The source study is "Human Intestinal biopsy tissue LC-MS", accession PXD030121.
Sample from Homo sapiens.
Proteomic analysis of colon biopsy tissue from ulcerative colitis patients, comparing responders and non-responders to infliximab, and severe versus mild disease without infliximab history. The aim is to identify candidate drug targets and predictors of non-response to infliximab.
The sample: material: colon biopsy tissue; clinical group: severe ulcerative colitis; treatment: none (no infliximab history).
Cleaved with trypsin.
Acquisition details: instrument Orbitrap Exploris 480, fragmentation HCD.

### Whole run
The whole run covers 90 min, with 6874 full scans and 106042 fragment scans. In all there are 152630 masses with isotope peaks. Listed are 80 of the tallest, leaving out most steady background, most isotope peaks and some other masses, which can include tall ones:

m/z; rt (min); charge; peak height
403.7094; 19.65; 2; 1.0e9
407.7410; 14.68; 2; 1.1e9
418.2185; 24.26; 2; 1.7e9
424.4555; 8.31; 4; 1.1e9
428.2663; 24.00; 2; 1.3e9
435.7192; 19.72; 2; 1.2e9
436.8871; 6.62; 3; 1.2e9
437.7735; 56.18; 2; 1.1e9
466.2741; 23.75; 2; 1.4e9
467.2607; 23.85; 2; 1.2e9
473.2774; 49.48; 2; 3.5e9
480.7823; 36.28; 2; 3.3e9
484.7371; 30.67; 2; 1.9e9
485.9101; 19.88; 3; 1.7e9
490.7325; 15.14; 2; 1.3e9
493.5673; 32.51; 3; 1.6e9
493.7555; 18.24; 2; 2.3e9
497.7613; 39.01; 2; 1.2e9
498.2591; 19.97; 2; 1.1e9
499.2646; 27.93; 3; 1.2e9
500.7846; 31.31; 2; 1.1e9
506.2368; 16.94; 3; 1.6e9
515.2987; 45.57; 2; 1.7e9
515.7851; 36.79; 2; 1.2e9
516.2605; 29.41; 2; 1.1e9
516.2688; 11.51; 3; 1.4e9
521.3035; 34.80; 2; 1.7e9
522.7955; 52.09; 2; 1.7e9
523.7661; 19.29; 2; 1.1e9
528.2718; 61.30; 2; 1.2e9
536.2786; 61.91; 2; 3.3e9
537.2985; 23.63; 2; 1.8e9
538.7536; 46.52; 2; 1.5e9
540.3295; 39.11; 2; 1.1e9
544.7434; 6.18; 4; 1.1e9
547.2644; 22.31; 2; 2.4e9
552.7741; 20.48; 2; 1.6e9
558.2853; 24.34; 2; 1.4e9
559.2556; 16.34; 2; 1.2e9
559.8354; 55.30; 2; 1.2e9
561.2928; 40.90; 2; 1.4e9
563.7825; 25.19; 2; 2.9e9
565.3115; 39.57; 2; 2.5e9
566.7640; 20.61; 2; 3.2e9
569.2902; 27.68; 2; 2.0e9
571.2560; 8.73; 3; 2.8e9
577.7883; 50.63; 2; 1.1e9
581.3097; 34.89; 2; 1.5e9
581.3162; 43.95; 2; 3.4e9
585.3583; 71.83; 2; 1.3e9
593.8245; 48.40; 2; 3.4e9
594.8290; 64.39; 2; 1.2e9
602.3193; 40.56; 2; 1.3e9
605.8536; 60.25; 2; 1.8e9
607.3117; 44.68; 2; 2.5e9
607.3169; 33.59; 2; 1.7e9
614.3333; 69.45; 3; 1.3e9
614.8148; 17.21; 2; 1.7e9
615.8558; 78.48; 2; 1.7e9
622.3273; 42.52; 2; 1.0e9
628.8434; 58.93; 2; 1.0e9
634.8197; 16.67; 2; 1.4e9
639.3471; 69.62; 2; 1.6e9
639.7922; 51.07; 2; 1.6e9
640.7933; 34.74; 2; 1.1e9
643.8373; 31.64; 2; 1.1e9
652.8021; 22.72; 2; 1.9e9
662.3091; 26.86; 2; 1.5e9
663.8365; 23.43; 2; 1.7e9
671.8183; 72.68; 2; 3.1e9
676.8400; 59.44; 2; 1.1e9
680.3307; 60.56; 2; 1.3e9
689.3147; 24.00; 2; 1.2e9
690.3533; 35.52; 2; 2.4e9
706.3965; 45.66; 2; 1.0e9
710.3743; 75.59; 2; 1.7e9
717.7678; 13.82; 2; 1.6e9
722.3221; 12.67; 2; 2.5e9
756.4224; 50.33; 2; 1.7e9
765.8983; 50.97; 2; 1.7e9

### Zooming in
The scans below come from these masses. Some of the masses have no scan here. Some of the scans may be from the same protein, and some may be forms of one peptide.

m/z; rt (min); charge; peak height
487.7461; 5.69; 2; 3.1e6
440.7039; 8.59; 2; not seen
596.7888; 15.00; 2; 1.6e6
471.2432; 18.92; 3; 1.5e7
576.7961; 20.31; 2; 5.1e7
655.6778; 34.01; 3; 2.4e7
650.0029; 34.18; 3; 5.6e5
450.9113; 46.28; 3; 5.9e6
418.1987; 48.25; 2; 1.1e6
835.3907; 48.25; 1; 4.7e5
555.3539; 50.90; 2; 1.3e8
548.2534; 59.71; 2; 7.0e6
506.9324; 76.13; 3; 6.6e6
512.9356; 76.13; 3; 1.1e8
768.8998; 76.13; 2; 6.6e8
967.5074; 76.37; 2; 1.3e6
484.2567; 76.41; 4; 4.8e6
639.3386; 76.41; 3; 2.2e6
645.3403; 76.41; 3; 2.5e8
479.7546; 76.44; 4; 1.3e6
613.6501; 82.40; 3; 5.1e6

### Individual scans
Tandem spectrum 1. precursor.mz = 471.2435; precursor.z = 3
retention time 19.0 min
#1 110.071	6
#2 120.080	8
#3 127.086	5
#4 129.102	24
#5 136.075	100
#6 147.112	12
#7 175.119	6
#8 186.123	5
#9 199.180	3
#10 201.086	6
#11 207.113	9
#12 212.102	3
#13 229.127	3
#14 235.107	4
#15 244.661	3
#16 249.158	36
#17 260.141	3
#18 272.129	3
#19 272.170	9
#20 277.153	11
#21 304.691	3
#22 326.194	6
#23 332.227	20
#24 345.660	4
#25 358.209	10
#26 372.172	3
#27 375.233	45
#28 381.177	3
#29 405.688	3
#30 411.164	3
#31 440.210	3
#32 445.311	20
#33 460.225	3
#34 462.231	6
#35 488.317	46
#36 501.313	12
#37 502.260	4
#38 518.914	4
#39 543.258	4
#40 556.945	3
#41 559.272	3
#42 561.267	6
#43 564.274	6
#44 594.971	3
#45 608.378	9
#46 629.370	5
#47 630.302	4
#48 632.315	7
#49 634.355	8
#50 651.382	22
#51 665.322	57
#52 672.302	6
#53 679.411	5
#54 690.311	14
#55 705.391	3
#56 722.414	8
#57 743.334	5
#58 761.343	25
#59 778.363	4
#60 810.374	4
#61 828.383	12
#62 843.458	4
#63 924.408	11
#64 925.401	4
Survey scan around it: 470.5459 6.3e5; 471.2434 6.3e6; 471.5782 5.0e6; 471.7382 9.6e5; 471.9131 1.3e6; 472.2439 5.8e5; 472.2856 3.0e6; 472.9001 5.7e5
Peak assignments:
mz,ion
129.102,y1-H2O
136.075,immonium Y
147.112,y1
201.086,int(AE)
207.113,int(AY-CO)
229.127,int(GK[+43.0058])
235.107,int(AY)
244.661,y4++
249.158,int(YL-CO)
260.141,b2
272.129,b5-H2O++
277.153,int(YL)
326.194,y5++
345.660,b6++
358.209,y3-NH3
372.172,b7-H2O++
375.233,y3
381.177,b7++
488.317,y4
543.258,b5-H2O
561.267,b5
634.355,y5-NH3
651.382,y5
672.302,b6-H2O
690.311,b6
705.391,y6-NH3
722.414,y6
743.334,b7-H2O
761.343,b7
924.408,b8
Likeliest peptide: MKETAEAYLGK[+43.0058]K
Est. probability: 90%

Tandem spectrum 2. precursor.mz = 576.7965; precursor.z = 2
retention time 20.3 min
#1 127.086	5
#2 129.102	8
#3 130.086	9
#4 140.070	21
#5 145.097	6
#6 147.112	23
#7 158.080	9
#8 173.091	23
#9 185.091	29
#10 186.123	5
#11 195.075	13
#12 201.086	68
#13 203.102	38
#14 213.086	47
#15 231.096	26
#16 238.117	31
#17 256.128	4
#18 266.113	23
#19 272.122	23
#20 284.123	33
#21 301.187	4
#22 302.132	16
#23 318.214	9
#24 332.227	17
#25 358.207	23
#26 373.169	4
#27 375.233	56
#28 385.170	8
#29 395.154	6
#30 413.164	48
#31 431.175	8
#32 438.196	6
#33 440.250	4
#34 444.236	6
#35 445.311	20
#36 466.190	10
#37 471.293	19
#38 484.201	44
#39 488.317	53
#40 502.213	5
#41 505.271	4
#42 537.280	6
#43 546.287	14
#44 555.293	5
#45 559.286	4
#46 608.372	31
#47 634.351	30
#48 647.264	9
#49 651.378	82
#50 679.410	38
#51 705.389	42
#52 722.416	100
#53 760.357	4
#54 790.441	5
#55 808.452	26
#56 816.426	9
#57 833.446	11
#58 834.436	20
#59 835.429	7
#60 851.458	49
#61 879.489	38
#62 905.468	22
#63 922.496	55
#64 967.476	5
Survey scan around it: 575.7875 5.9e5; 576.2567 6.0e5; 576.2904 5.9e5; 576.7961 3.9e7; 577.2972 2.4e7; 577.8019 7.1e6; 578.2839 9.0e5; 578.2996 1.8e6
Compared with scan 1, this peptide measures about 259.13 Da lighter. Shared peaks include scan 1's y1, y3, y4, y5 and y6. Shifted by that mass: that scan's b5 to 302.132 (b3 here), b6 to 431.175 (b4 here), b7 to 502.213 (b5 here).
Peak assignments:
mz,ion
129.102,y1-H2O
130.086,y1-NH3
145.097,int(TA-CO)
147.112,y1
173.091,int(TA)
201.086,int(AE)
203.102,a2
213.086,b2-H2O
231.096,b2
272.122,int(AEA)
284.123,b3-H2O
301.187,y2-NH3
302.132,b3
318.214,y2
358.207,y3-NH3
373.169,int(TAEA)
375.233,y3
413.164,b4-H2O
431.175,b4
471.293,y4-NH3
484.201,b5-H2O
488.317,y4
502.213,b5
505.271,int(YLGK[+43.0058])
634.351,y5-NH3
647.264,b6-H2O
651.378,y5
705.389,y6-NH3
722.416,y6
833.446,y7-H2O
834.436,y7-NH3
851.458,y7
905.468,y8-NH3
922.496,y8
Likeliest peptide: ETAEAYLGK[+43.0058]K
Est. probability: 90%

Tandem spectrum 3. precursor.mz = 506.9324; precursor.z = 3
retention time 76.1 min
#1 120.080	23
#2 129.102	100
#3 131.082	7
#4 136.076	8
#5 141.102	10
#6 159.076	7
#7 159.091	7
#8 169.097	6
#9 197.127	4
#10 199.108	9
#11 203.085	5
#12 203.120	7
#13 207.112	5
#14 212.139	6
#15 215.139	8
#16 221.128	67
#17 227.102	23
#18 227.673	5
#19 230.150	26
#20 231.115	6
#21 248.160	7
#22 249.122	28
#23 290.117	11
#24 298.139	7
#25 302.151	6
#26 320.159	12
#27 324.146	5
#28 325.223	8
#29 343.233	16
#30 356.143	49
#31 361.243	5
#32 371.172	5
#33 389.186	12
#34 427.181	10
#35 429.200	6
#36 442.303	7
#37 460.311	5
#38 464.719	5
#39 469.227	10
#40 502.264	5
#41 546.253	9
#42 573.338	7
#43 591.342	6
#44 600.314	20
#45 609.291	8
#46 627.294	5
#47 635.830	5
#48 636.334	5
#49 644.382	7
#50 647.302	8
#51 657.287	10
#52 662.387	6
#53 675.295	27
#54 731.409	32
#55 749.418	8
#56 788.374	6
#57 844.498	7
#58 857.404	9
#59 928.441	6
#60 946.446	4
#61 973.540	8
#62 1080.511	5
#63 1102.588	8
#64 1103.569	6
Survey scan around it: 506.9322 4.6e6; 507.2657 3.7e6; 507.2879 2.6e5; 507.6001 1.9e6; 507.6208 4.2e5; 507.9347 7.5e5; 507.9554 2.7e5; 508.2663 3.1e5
Peak assignments:
mz,ion
120.080,immonium F
129.102,y1-H2O
131.082,int(SA-CO)
141.102,int(AP-CO)
159.076,int(SA)
169.097,int(AP)
197.127,int(LT[-18.0106])
199.108,int(PE-CO)
203.085,int(AM)
212.139,y2-H2O
221.128,a2
227.102,int(PE)
230.150,y2
231.115,b2-H2O
249.122,b2
290.117,int(SAM)
298.139,int(APE)
302.151,b3-H2O
320.159,b3
325.223,y3-H2O
343.233,y3
356.143,int(PEE)
389.186,int(SAMV)
427.181,int(APEE)
442.303,y4
469.227,int(PEEI)
546.253,b5
573.338,y5
600.314,y11++
627.294,int(PEEISA)
635.830,y12++
636.334,y12++ isotope
644.382,y6
647.302,a6
657.287,b6-H2O
675.295,b6
731.409,y7
788.374,b7
844.498,y8
857.404,b8-H2O
928.441,b9-H2O
946.446,b9
973.540,y9
1102.588,y10
Likeliest peptide: TFAPEEISAMVLT[-18.0106]K
Est. probability: 75%
Alternatives: TFAPEEIS[-18.0106]AMVLTK - 10%

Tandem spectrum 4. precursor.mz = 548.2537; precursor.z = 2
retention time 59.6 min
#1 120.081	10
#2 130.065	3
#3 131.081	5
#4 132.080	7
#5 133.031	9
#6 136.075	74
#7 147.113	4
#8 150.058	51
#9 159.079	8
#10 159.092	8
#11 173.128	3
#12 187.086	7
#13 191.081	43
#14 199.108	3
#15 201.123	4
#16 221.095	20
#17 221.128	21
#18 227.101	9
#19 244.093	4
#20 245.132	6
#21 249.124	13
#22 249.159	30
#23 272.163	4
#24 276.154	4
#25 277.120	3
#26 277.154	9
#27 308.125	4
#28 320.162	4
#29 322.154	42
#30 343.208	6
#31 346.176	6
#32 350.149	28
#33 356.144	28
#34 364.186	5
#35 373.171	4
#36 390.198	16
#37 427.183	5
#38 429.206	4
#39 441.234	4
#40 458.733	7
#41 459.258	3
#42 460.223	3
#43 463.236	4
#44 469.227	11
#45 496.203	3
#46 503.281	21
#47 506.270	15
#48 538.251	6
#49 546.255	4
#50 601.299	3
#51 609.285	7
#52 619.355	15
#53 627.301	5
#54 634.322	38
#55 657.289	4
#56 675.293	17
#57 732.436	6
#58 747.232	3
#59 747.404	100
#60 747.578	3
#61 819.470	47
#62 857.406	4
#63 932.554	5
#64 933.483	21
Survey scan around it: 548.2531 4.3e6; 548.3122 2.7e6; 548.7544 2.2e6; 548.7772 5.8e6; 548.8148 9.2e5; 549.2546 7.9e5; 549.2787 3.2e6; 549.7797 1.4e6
Peak assignments:
mz,ion
120.081,immonium F
150.058,y1
221.095,y2
221.128,a2
249.124,b2
308.125,y3
320.162,b3
546.255,b5
657.289,b6-H2O
675.293,b6
857.406,b8-H2O
Likeliest peptide: TFAPEEISAM
Est. probability: 99%

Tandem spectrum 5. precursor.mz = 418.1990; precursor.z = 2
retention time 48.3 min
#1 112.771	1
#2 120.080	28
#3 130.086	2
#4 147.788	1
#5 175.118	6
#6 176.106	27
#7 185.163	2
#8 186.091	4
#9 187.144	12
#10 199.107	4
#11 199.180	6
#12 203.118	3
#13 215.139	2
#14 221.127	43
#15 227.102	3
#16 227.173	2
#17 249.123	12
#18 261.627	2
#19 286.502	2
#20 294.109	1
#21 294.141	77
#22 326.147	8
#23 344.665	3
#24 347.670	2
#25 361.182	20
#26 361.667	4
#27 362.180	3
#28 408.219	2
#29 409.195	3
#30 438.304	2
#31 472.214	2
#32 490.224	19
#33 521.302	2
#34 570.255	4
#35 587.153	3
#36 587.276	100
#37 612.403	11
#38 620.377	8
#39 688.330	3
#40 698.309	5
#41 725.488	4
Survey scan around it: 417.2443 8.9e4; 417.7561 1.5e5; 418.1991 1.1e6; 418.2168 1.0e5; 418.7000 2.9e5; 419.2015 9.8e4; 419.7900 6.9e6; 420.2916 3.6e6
Peak assignments:
mz,ion
120.080,immonium F
175.118,y1
199.107,int(TP)
221.127,a2
227.102,int(PE)
249.123,b2
294.141,y5++
344.665,y6++
361.182,y3
409.195,parent-H2O++
472.214,y4-H2O
490.224,y4
570.255,y5-NH3
587.276,y5
688.330,y6
Likeliest peptide: FTPEGER
Est. probability: 99%

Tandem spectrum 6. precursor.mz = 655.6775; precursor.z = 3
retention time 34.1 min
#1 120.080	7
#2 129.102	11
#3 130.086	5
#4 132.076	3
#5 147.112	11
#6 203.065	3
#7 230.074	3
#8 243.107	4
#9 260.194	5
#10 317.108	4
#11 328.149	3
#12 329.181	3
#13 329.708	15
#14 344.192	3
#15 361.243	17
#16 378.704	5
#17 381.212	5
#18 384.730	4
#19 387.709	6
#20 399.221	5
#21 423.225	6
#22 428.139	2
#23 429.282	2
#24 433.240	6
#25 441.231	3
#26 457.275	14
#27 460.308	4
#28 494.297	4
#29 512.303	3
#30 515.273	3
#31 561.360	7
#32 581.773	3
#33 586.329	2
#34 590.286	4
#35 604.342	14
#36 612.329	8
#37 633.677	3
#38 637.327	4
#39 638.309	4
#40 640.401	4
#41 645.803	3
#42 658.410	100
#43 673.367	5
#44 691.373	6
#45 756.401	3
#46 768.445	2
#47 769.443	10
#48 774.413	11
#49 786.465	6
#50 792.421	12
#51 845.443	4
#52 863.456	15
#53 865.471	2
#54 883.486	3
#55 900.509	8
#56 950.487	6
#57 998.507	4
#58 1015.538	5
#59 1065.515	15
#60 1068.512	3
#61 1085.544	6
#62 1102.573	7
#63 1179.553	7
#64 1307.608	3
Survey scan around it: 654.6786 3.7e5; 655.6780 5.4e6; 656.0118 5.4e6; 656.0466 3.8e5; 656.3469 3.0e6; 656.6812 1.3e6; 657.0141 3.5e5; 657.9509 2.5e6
Peak assignments:
mz,ion
120.080,immonium F
129.102,y1-H2O
130.086,y1-NH3
147.112,y1
203.065,int(SD)
230.074,int(DN)
243.107,int(NQ)
260.194,y2
317.108,int(SDN)
329.181,int(SQI)
329.708,y6++
344.192,b3
361.243,y3
384.730,y7-H2O++
387.709,b7-H2O++
399.221,int(PTVT)
423.225,b8-H2O++
429.282,a4
457.275,b4
460.308,y4
512.303,int(PTVTI)
561.360,y5
581.773,b11-NH3++
586.329,b5-H2O
590.286,b11++
604.342,b5
640.401,y6-H2O
645.803,b12-NH3++
658.410,y6
673.367,b6-H2O
691.373,b6
769.443,y7-NH3
774.413,b7-H2O
786.465,y7
792.421,b7
845.443,b8-H2O
863.456,b8
883.486,y8-NH3
900.509,y8
950.487,b9
998.507,y9-NH3
1015.538,y9
1065.515,b10
1085.544,y10-NH3
1102.573,y10
1179.553,b11
1307.608,b12
Likeliest peptide: KSQIFSTASDNQPTVTIK
Est. probability: 99%

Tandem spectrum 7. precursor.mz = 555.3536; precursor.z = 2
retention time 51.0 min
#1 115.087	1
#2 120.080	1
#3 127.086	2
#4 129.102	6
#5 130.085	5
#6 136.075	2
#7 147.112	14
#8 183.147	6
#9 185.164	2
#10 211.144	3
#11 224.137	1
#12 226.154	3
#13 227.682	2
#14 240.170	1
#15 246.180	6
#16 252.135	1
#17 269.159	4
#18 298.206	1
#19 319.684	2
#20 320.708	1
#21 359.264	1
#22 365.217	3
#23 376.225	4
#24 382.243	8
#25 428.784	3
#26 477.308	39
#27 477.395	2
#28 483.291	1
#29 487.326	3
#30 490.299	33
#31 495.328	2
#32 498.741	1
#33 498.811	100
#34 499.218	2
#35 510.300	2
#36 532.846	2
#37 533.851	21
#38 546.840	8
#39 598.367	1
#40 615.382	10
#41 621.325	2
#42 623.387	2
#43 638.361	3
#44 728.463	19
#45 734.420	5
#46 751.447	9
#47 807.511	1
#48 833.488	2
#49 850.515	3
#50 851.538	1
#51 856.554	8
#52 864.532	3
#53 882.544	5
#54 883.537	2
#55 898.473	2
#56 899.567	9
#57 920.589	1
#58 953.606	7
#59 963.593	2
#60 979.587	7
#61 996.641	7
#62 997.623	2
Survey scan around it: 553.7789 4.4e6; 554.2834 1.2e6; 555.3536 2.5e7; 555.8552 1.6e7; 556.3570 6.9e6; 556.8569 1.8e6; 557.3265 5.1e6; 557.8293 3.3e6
Peak assignments:
mz,ion
129.102,a1
130.085,y1-NH3
147.112,y1
226.154,a2
246.180,y2
359.264,y3
365.217,b3-NH3
376.225,b6++
382.243,b3
428.784,y7++
477.308,y8++
483.291,int(IQQL)
487.326,y4
495.328,b4
546.840,parent-NH3++
615.382,y5
623.387,b5
728.463,y6
734.420,b6-NH3
751.447,b6
856.554,y7
864.532,b7
953.606,y8
963.593,b8
Likeliest peptide: [+43.0058]-IPKIQQLVK
Est. probability: 75%
Alternatives: IPK[+43.0058]IQQLVK - 10%

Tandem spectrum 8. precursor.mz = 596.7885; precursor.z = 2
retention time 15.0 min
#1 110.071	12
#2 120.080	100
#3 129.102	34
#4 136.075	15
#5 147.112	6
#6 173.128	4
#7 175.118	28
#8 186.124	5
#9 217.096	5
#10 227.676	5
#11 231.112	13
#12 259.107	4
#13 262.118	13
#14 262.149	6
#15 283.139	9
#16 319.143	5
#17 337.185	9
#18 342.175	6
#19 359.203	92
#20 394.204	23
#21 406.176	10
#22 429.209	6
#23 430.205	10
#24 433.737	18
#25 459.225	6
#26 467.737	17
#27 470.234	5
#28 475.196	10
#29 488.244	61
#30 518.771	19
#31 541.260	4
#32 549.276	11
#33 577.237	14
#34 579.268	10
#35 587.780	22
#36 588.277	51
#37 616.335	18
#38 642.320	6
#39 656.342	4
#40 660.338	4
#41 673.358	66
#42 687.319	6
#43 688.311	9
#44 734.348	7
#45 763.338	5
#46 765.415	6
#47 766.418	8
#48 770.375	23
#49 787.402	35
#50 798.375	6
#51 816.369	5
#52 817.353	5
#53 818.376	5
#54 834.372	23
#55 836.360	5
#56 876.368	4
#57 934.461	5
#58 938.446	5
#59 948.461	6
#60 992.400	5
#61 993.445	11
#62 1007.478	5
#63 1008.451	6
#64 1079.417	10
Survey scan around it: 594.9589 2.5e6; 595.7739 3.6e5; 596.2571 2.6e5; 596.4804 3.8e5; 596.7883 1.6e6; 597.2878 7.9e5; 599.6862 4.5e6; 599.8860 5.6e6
Peak assignments:
mz,ion
120.080,immonium F
175.118,y1
186.124,int(GK)
231.112,a2
259.107,b2
262.118,int(FN)
262.149,y2
337.185,y6++
342.175,y3-NH3
359.203,y3
394.204,y7++
406.176,b3
429.209,int(NGKE)
459.225,y8-NH3++
467.737,y8++
470.234,y4-H2O
488.244,y4
577.237,b5
587.780,parent-H2O++
588.277,parent-NH3++
616.335,y5
673.358,y6
687.319,b6-H2O
688.311,b6-NH3
770.375,y7-NH3
787.402,y7
816.369,b7-H2O
817.353,b7-NH3
834.372,b7
934.461,y8
Likeliest peptide: [-18.0106]-EFFNGKEPSR
Est. probability: 75%

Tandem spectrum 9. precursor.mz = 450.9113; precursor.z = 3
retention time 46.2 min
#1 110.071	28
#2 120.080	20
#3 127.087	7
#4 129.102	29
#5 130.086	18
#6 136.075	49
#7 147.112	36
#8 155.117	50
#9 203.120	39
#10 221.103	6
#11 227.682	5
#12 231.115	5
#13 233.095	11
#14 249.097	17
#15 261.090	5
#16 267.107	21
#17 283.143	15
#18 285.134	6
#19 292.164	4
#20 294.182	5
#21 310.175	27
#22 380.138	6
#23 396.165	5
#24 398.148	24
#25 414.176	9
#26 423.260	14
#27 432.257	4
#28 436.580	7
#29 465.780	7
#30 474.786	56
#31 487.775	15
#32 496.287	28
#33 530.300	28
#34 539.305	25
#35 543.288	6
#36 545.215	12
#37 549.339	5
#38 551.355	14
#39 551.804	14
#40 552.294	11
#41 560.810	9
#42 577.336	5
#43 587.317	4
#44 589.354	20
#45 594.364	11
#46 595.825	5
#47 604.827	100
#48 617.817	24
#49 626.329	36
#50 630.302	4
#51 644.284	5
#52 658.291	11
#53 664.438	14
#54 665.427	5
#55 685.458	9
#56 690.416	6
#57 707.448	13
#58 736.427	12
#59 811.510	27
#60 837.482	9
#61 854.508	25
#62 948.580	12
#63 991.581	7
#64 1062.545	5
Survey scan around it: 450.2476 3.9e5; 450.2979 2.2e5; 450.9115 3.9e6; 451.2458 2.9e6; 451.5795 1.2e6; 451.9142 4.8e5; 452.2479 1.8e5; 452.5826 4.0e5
Peak assignments:
mz,ion
110.071,immonium H
120.080,immonium F
129.102,y1-H2O
130.086,y1-NH3
136.075,immonium Y
147.112,y1
203.120,a2
231.115,b2
233.095,int(ME-CO)
249.097,int(EH-H2O)
261.090,int(ME)
267.107,int(EH)
285.134,int(HF)
292.164,y2-H2O
310.175,y2
380.138,int(MEH-H2O)
396.165,int(EHF-H2O)
398.148,int(MEH)
414.176,int(EHF)
423.260,y3
432.257,int(FIK[+43.0058])
487.775,y7-NH3++
496.287,y7++
545.215,int(MEHF)
551.804,y8-H2O++
552.294,y8-NH3++
560.810,y8++
577.336,y4-NH3
594.364,y4
617.817,y9-NH3++
626.329,y9++
644.284,b5
690.416,y5-NH3
707.448,y5
837.482,y6-NH3
854.508,y6
991.581,y7
Likeliest peptide: VMEHFIK[+43.0058]LYK
Est. probability: 85%

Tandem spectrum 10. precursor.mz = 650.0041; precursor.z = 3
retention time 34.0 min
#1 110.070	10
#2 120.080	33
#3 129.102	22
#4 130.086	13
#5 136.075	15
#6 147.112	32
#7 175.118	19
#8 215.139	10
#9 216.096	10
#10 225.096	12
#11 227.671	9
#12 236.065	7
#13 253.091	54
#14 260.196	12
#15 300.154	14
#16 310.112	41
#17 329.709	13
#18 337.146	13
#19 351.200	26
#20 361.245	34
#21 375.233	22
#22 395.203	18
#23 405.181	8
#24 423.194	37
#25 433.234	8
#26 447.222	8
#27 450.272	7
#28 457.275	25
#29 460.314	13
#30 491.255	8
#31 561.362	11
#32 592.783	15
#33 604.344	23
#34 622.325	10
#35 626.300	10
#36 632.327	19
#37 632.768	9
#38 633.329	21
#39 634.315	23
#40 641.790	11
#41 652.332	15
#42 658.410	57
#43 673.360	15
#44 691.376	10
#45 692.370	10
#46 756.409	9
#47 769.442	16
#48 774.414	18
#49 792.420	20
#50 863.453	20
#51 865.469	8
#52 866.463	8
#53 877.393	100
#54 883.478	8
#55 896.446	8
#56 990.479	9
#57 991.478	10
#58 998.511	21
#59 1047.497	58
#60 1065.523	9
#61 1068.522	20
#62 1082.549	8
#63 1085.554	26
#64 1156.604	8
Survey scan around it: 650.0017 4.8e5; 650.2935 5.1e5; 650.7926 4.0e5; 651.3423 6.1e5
Peak assignments:
mz,ion
120.080,immonium F
129.102,y1-H2O
130.086,y1-NH3
147.112,y1
215.139,int(TI)
216.096,int(SQ)
260.196,y2
329.709,y6++
361.245,y3
457.275,b4
460.314,y4
491.255,y9-NH3++
561.362,y5
604.344,b5
658.410,y6
673.360,b6-H2O
691.376,b6
769.442,y7-NH3
774.414,b7-H2O
792.420,b7
863.453,b8
865.469,y8-H2O
866.463,y8-NH3
883.478,y8
998.511,y9
1047.497,b10-H2O
1065.523,b10
1068.522,y10-NH3
1085.554,y10
Likeliest peptide: KSQIFSTASDN[-17.0265]QPTVTIK
Est. probability: 45%
Alternatives: KSQIFSTASDNQ[-17.0265]PTVTIK - 30%

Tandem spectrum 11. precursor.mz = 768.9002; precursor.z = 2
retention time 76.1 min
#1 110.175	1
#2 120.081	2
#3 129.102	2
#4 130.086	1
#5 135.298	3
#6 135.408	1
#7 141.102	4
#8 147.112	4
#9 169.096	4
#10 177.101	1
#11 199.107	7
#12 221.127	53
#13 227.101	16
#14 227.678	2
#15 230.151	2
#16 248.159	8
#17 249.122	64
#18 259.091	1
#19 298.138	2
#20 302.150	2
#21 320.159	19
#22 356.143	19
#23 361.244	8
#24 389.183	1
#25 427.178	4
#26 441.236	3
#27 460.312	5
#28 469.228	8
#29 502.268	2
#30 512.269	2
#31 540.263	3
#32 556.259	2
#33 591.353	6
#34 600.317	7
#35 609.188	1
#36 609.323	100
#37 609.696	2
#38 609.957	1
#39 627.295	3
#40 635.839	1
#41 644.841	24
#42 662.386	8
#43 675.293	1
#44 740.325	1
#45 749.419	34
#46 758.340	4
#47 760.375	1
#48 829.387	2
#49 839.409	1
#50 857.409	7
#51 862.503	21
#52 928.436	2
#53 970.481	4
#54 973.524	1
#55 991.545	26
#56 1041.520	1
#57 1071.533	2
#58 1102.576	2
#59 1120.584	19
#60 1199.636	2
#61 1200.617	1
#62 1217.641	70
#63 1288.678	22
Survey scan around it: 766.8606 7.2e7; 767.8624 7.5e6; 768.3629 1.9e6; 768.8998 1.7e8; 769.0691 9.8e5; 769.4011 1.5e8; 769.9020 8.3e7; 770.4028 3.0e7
Relative to scan 4, this peptide measures about 441.29 Da heavier. Shared peaks include that scan's b2, b3 and b6. Moved by the same mass: scan 4's y1 to 591.353 (y5 here), y2 to 662.386 (y6 here), y3 to 749.419 (y7 here).
Peak assignments:
mz,ion
120.081,immonium F
129.102,y1-H2O
130.086,y1-NH3
141.102,int(AP-CO)
147.112,y1
169.096,int(AP)
199.107,int(PE-CO)
221.127,a2
227.101,int(PE)
230.151,y2-H2O
248.159,y2
249.122,b2
259.091,int(EE)
298.138,int(APE)
302.150,b3-H2O
320.159,b3
356.143,int(PEE)
361.244,y3
389.183,int(SAMV)
427.178,int(APEE)
460.312,y4
469.228,int(PEEI)
556.259,int(PEEIS)
591.353,y5
600.317,y11-H2O++
609.323,y11++
627.295,int(PEEISA)
635.839,y12-H2O++
644.841,y12++
662.386,y6
675.293,b6
749.419,y7
862.503,y8
928.436,b9-H2O
991.545,y9
1102.576,y10-H2O
1120.584,y10
1199.636,y11-H2O
1200.617,y11-NH3
1217.641,y11
1288.678,y12
Likeliest peptide: TFAPEEISAMVLTK
Est. probability: 99%

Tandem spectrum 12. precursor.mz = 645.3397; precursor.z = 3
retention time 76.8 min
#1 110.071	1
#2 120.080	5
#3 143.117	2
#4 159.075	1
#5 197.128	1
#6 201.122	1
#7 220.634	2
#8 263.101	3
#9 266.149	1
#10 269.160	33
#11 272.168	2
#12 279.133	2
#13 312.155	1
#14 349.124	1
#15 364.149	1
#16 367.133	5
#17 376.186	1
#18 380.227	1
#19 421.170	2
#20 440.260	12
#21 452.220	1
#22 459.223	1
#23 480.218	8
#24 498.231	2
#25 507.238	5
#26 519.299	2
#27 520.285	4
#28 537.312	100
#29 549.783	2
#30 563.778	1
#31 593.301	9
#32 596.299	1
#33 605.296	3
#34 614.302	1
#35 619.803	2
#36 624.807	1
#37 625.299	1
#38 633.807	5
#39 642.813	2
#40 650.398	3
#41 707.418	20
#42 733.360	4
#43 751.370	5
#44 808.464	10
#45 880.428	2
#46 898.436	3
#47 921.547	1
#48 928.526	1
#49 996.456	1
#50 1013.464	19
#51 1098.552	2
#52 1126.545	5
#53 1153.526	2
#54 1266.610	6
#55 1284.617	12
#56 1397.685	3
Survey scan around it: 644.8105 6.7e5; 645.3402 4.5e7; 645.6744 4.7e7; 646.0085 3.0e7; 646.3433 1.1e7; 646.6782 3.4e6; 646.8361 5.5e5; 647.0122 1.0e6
Peak assignments:
mz,ion
110.071,immonium H
120.080,immonium F
159.075,int(GT)
220.634,y4++
263.101,int(FD)
266.149,int(PPA)
269.160,y5++
272.168,y2
349.124,b3-H2O
364.149,int(TFD)
367.133,b3
376.186,b7++
421.170,int(GTFD)
440.260,y4
452.220,a4
480.218,b4
498.231,b9-H2O++
507.238,b9++
520.285,y5-NH3
537.312,y5
563.778,b10++
593.301,b5
605.296,b11-H2O++
614.302,b11++
633.807,b12-H2O++
642.813,b12++
650.398,y6
707.418,y7
733.360,b7-H2O
751.370,b7
808.464,y8
880.428,b8-H2O
898.436,b8
921.547,y9
1013.464,b9
1098.552,a10
1126.545,b10
1266.610,b12-H2O
1284.617,b12
Likeliest peptide: DNHLLGTFDLTGIPPAPR
Est. probability: 99%

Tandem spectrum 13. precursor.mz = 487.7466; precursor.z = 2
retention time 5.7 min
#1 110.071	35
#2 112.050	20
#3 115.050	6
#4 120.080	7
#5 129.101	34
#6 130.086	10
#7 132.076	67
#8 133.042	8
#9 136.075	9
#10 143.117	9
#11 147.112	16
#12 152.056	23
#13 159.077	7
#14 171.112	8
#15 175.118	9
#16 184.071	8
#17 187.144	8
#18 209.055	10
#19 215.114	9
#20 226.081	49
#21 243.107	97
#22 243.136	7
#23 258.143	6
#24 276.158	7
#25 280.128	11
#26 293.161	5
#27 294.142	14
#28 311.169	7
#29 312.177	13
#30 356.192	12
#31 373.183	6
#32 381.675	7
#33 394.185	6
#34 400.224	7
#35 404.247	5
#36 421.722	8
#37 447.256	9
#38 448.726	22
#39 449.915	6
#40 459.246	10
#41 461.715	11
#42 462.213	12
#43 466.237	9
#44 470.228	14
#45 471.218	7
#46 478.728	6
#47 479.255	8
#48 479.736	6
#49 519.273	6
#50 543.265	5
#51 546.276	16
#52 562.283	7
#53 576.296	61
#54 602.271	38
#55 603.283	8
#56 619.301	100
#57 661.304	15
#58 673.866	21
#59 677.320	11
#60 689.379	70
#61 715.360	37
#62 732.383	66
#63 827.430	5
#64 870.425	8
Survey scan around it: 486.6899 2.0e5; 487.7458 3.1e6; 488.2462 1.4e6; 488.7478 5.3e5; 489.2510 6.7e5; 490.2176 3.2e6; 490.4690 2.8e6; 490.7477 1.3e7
Peak assignments:
mz,ion
129.101,y1-H2O
130.086,y1-NH3
143.117,int(IG-CO)
147.112,y1
171.112,int(IG)
215.114,a2
226.081,b2-NH3
243.107,b2
258.143,y2-H2O
276.158,y2
356.192,b3
421.722,y7-H2O++
447.256,y3
562.283,y4
602.271,y5-NH3
619.301,y5
715.360,y6-NH3
732.383,y6
Likeliest peptide: NQIGDK[+43.0058]EK
Est. probability: 90%

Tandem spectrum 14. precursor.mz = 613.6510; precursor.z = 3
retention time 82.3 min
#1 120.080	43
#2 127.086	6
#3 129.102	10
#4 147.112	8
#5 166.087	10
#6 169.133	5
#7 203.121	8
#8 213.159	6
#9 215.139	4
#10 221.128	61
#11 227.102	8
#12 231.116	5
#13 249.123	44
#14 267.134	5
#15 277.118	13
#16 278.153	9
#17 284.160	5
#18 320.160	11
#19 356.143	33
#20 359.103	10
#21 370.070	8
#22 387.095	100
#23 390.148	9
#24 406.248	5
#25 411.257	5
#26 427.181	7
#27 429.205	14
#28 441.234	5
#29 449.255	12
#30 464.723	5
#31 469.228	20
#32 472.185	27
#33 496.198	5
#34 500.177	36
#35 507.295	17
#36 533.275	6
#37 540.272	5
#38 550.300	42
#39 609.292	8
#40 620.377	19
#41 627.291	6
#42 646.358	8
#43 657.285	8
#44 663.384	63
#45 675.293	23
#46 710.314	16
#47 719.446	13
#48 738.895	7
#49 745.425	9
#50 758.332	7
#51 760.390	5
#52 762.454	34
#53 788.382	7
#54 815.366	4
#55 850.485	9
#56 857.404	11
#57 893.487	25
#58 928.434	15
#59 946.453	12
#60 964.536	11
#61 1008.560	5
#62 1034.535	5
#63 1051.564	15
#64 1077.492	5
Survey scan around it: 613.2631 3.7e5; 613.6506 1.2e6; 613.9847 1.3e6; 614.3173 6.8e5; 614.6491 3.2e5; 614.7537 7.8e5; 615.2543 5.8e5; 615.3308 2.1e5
Against scan 11, the neutral mass is about 302.15 Da heavier. Recurring here: scan 11's b2, b3, b6 and y1. Moved by the same mass: scan 11's y2 to 550.300 (y4 here), y3 to 663.384 (y5 here), y4 to 762.454 (y6 here), y5 to 893.487 (y7 here), y6 to 964.536 (y8 here).
Peak assignments:
mz,ion
120.080,immonium F
129.102,y1-H2O
147.112,y1
213.159,int(VL)
215.139,int(LT)
221.128,a2
227.102,int(PE)
231.116,b2-H2O
249.123,b2
278.153,y2
320.160,b3
356.143,int(PEE)
427.181,int(APEE)
449.255,y3
469.228,int(PEEI)
533.275,y4-NH3
550.300,y4
646.358,y5-NH3
657.285,b6-H2O
663.384,y5
675.293,b6
745.425,y6-NH3
760.390,y13++
762.454,y6
788.382,b7
857.404,b8-H2O
893.487,y7
928.434,b9-H2O
946.453,b9
964.536,y8
1034.535,y9-NH3
1051.564,y9
1077.492,b10
Likeliest peptide: TFAPEEISAMVLTK[+43.0058]MK
Est. probability: 90%

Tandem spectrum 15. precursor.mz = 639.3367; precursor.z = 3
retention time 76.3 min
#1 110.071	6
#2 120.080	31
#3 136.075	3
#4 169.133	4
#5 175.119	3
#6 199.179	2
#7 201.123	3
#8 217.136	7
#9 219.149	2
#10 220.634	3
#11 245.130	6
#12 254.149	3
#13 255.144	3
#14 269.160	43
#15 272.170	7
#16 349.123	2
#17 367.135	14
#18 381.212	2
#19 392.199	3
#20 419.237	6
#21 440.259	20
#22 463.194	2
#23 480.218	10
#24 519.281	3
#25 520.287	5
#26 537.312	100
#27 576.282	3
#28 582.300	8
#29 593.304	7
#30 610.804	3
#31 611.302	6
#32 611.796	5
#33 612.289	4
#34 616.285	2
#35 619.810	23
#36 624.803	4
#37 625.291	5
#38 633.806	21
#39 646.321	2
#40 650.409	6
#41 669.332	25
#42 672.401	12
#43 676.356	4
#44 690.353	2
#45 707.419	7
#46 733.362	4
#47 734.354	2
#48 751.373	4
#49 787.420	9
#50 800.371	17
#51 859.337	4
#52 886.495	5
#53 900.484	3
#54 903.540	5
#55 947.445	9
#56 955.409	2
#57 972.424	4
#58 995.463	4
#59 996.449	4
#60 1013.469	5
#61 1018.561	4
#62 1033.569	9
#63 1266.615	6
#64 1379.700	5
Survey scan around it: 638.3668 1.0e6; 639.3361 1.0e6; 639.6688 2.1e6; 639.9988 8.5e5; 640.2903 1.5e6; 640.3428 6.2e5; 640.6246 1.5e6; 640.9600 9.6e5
Against scan 12, this peptide measures about 18.01 Da lighter. Shared peaks include scan 12's b9, y2, y4, y4++, y5, y5++, y6 and y7. Moved by the same mass, divided by the ion's charge: that scan's b12 to 1266.615, b12++ to 633.806, y9 to 903.540.
Peak assignments:
mz,ion
110.071,immonium H
120.080,immonium F
175.119,y1
220.634,y4++
254.149,int(LT[-18.0106]G)
255.144,y2-NH3
269.160,y5++
272.170,y2
349.123,b3-H2O
367.135,b3
440.259,y4
463.194,b4-NH3
480.218,b4
520.287,y5-NH3
537.312,y5
576.282,b5-NH3
593.304,b5
624.803,b12-H2O++
625.291,b12-NH3++
633.806,b12++
650.409,y6
690.353,b13++
707.419,y7
733.362,b7-H2O
734.354,b7-NH3
751.373,b7
903.540,y9
995.463,b9-H2O
996.449,b9-NH3
1013.469,b9
1018.561,y10
1266.615,b12
1379.700,b13
Likeliest peptide: DNHLLGTFDLT[-18.0106]GIPPAPR
Est. probability: 85%

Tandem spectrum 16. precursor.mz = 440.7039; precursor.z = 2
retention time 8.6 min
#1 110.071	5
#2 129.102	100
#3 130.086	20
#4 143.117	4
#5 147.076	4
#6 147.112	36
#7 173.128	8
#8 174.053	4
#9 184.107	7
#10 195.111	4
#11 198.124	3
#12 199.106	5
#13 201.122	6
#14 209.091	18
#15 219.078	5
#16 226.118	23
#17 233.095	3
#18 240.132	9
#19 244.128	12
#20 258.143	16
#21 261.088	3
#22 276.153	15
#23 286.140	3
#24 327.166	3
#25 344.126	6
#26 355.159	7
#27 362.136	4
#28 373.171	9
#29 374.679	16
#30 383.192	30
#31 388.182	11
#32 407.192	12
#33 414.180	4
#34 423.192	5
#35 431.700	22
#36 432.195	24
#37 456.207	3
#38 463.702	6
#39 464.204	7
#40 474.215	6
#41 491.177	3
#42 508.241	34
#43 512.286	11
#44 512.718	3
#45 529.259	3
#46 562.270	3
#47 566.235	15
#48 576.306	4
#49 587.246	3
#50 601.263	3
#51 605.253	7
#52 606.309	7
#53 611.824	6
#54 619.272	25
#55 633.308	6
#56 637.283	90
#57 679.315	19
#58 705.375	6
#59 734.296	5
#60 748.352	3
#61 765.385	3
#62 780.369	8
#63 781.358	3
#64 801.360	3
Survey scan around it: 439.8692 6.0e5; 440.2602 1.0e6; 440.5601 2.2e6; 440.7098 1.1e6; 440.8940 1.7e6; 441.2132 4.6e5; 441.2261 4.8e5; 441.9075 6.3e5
Peak assignments:
mz,ion
129.102,y1-H2O
130.086,y1-NH3
147.112,y1
226.118,b2-H2O
233.095,int(TM)
244.128,b2
258.143,y2-H2O
261.088,int(ME)
276.153,y2
344.126,int(ETM-H2O)
355.159,b3-H2O
362.136,int(ETM)
373.171,b3
374.679,y6-NH3++
383.192,y6++
407.192,y3
431.700,parent-H2O++
432.195,parent-NH3++
456.207,b4-H2O
474.215,b4
491.177,int(ETME)
508.241,y4
587.246,b5-H2O
605.253,b5
619.272,y5-H2O
637.283,y5
734.296,b6
748.352,y6-NH3
765.385,y6
Likeliest peptide: DKETMEK
Est. probability: 99%

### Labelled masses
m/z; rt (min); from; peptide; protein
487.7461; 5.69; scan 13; NQIGDK[+43.0058]EK; HSPA5
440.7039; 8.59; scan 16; DKETMEK; HSPA5
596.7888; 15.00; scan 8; [-18.0106]-EFFNGKEPSR (uncertain); HSPA5, if the peptide is right
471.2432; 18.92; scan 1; MKETAEAYLGK[+43.0058]K; HSPA5
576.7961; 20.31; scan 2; ETAEAYLGK[+43.0058]K; HSPA5
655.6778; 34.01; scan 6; KSQIFSTASDNQPTVTIK; HSPA5
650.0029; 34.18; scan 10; KSQIFSTASDN[-17.0265]QPTVTIK (only a guess); HSPA5, if the peptide is right
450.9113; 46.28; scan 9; VMEHFIK[+43.0058]LYK; HSPA5
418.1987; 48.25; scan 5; FTPEGER; HSPA5
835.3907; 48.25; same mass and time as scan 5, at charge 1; FTPEGER; HSPA5
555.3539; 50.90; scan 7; [+43.0058]-IPKIQQLVK (site uncertain); HSPA5
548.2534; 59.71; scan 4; TFAPEEISAM; HSPA5
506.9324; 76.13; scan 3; TFAPEEISAMVLT[-18.0106]K (site uncertain); HSPA5
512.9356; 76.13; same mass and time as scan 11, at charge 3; TFAPEEISAMVLTK; HSPA5
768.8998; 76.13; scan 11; TFAPEEISAMVLTK; HSPA5
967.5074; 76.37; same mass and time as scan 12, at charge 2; DNHLLGTFDLTGIPPAPR; HSPA5
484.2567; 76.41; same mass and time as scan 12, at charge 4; DNHLLGTFDLTGIPPAPR; HSPA5
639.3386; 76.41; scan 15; DNHLLGTFDLT[-18.0106]GIPPAPR; HSPA5
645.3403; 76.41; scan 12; DNHLLGTFDLTGIPPAPR; HSPA5
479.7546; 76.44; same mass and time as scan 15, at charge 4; DNHLLGTFDLT[-18.0106]GIPPAPR; HSPA5
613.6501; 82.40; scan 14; TFAPEEISAMVLTK[+43.0058]MK; HSPA5

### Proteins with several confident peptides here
- Scans 1, 2, 3, 4, 5, 6, 7, 9, 11, 12, 13, 14, 15 and 16: 12 peptides of Endoplasmic reticulum chaperone BiP (HSPA5, P11021). These scans cover residues 68-74, 139-164, 262-271, 368-376, 447-464, 475-492, 574-581 and 590-596 of its 654 residues. Scans 8 and 10 may belong here too.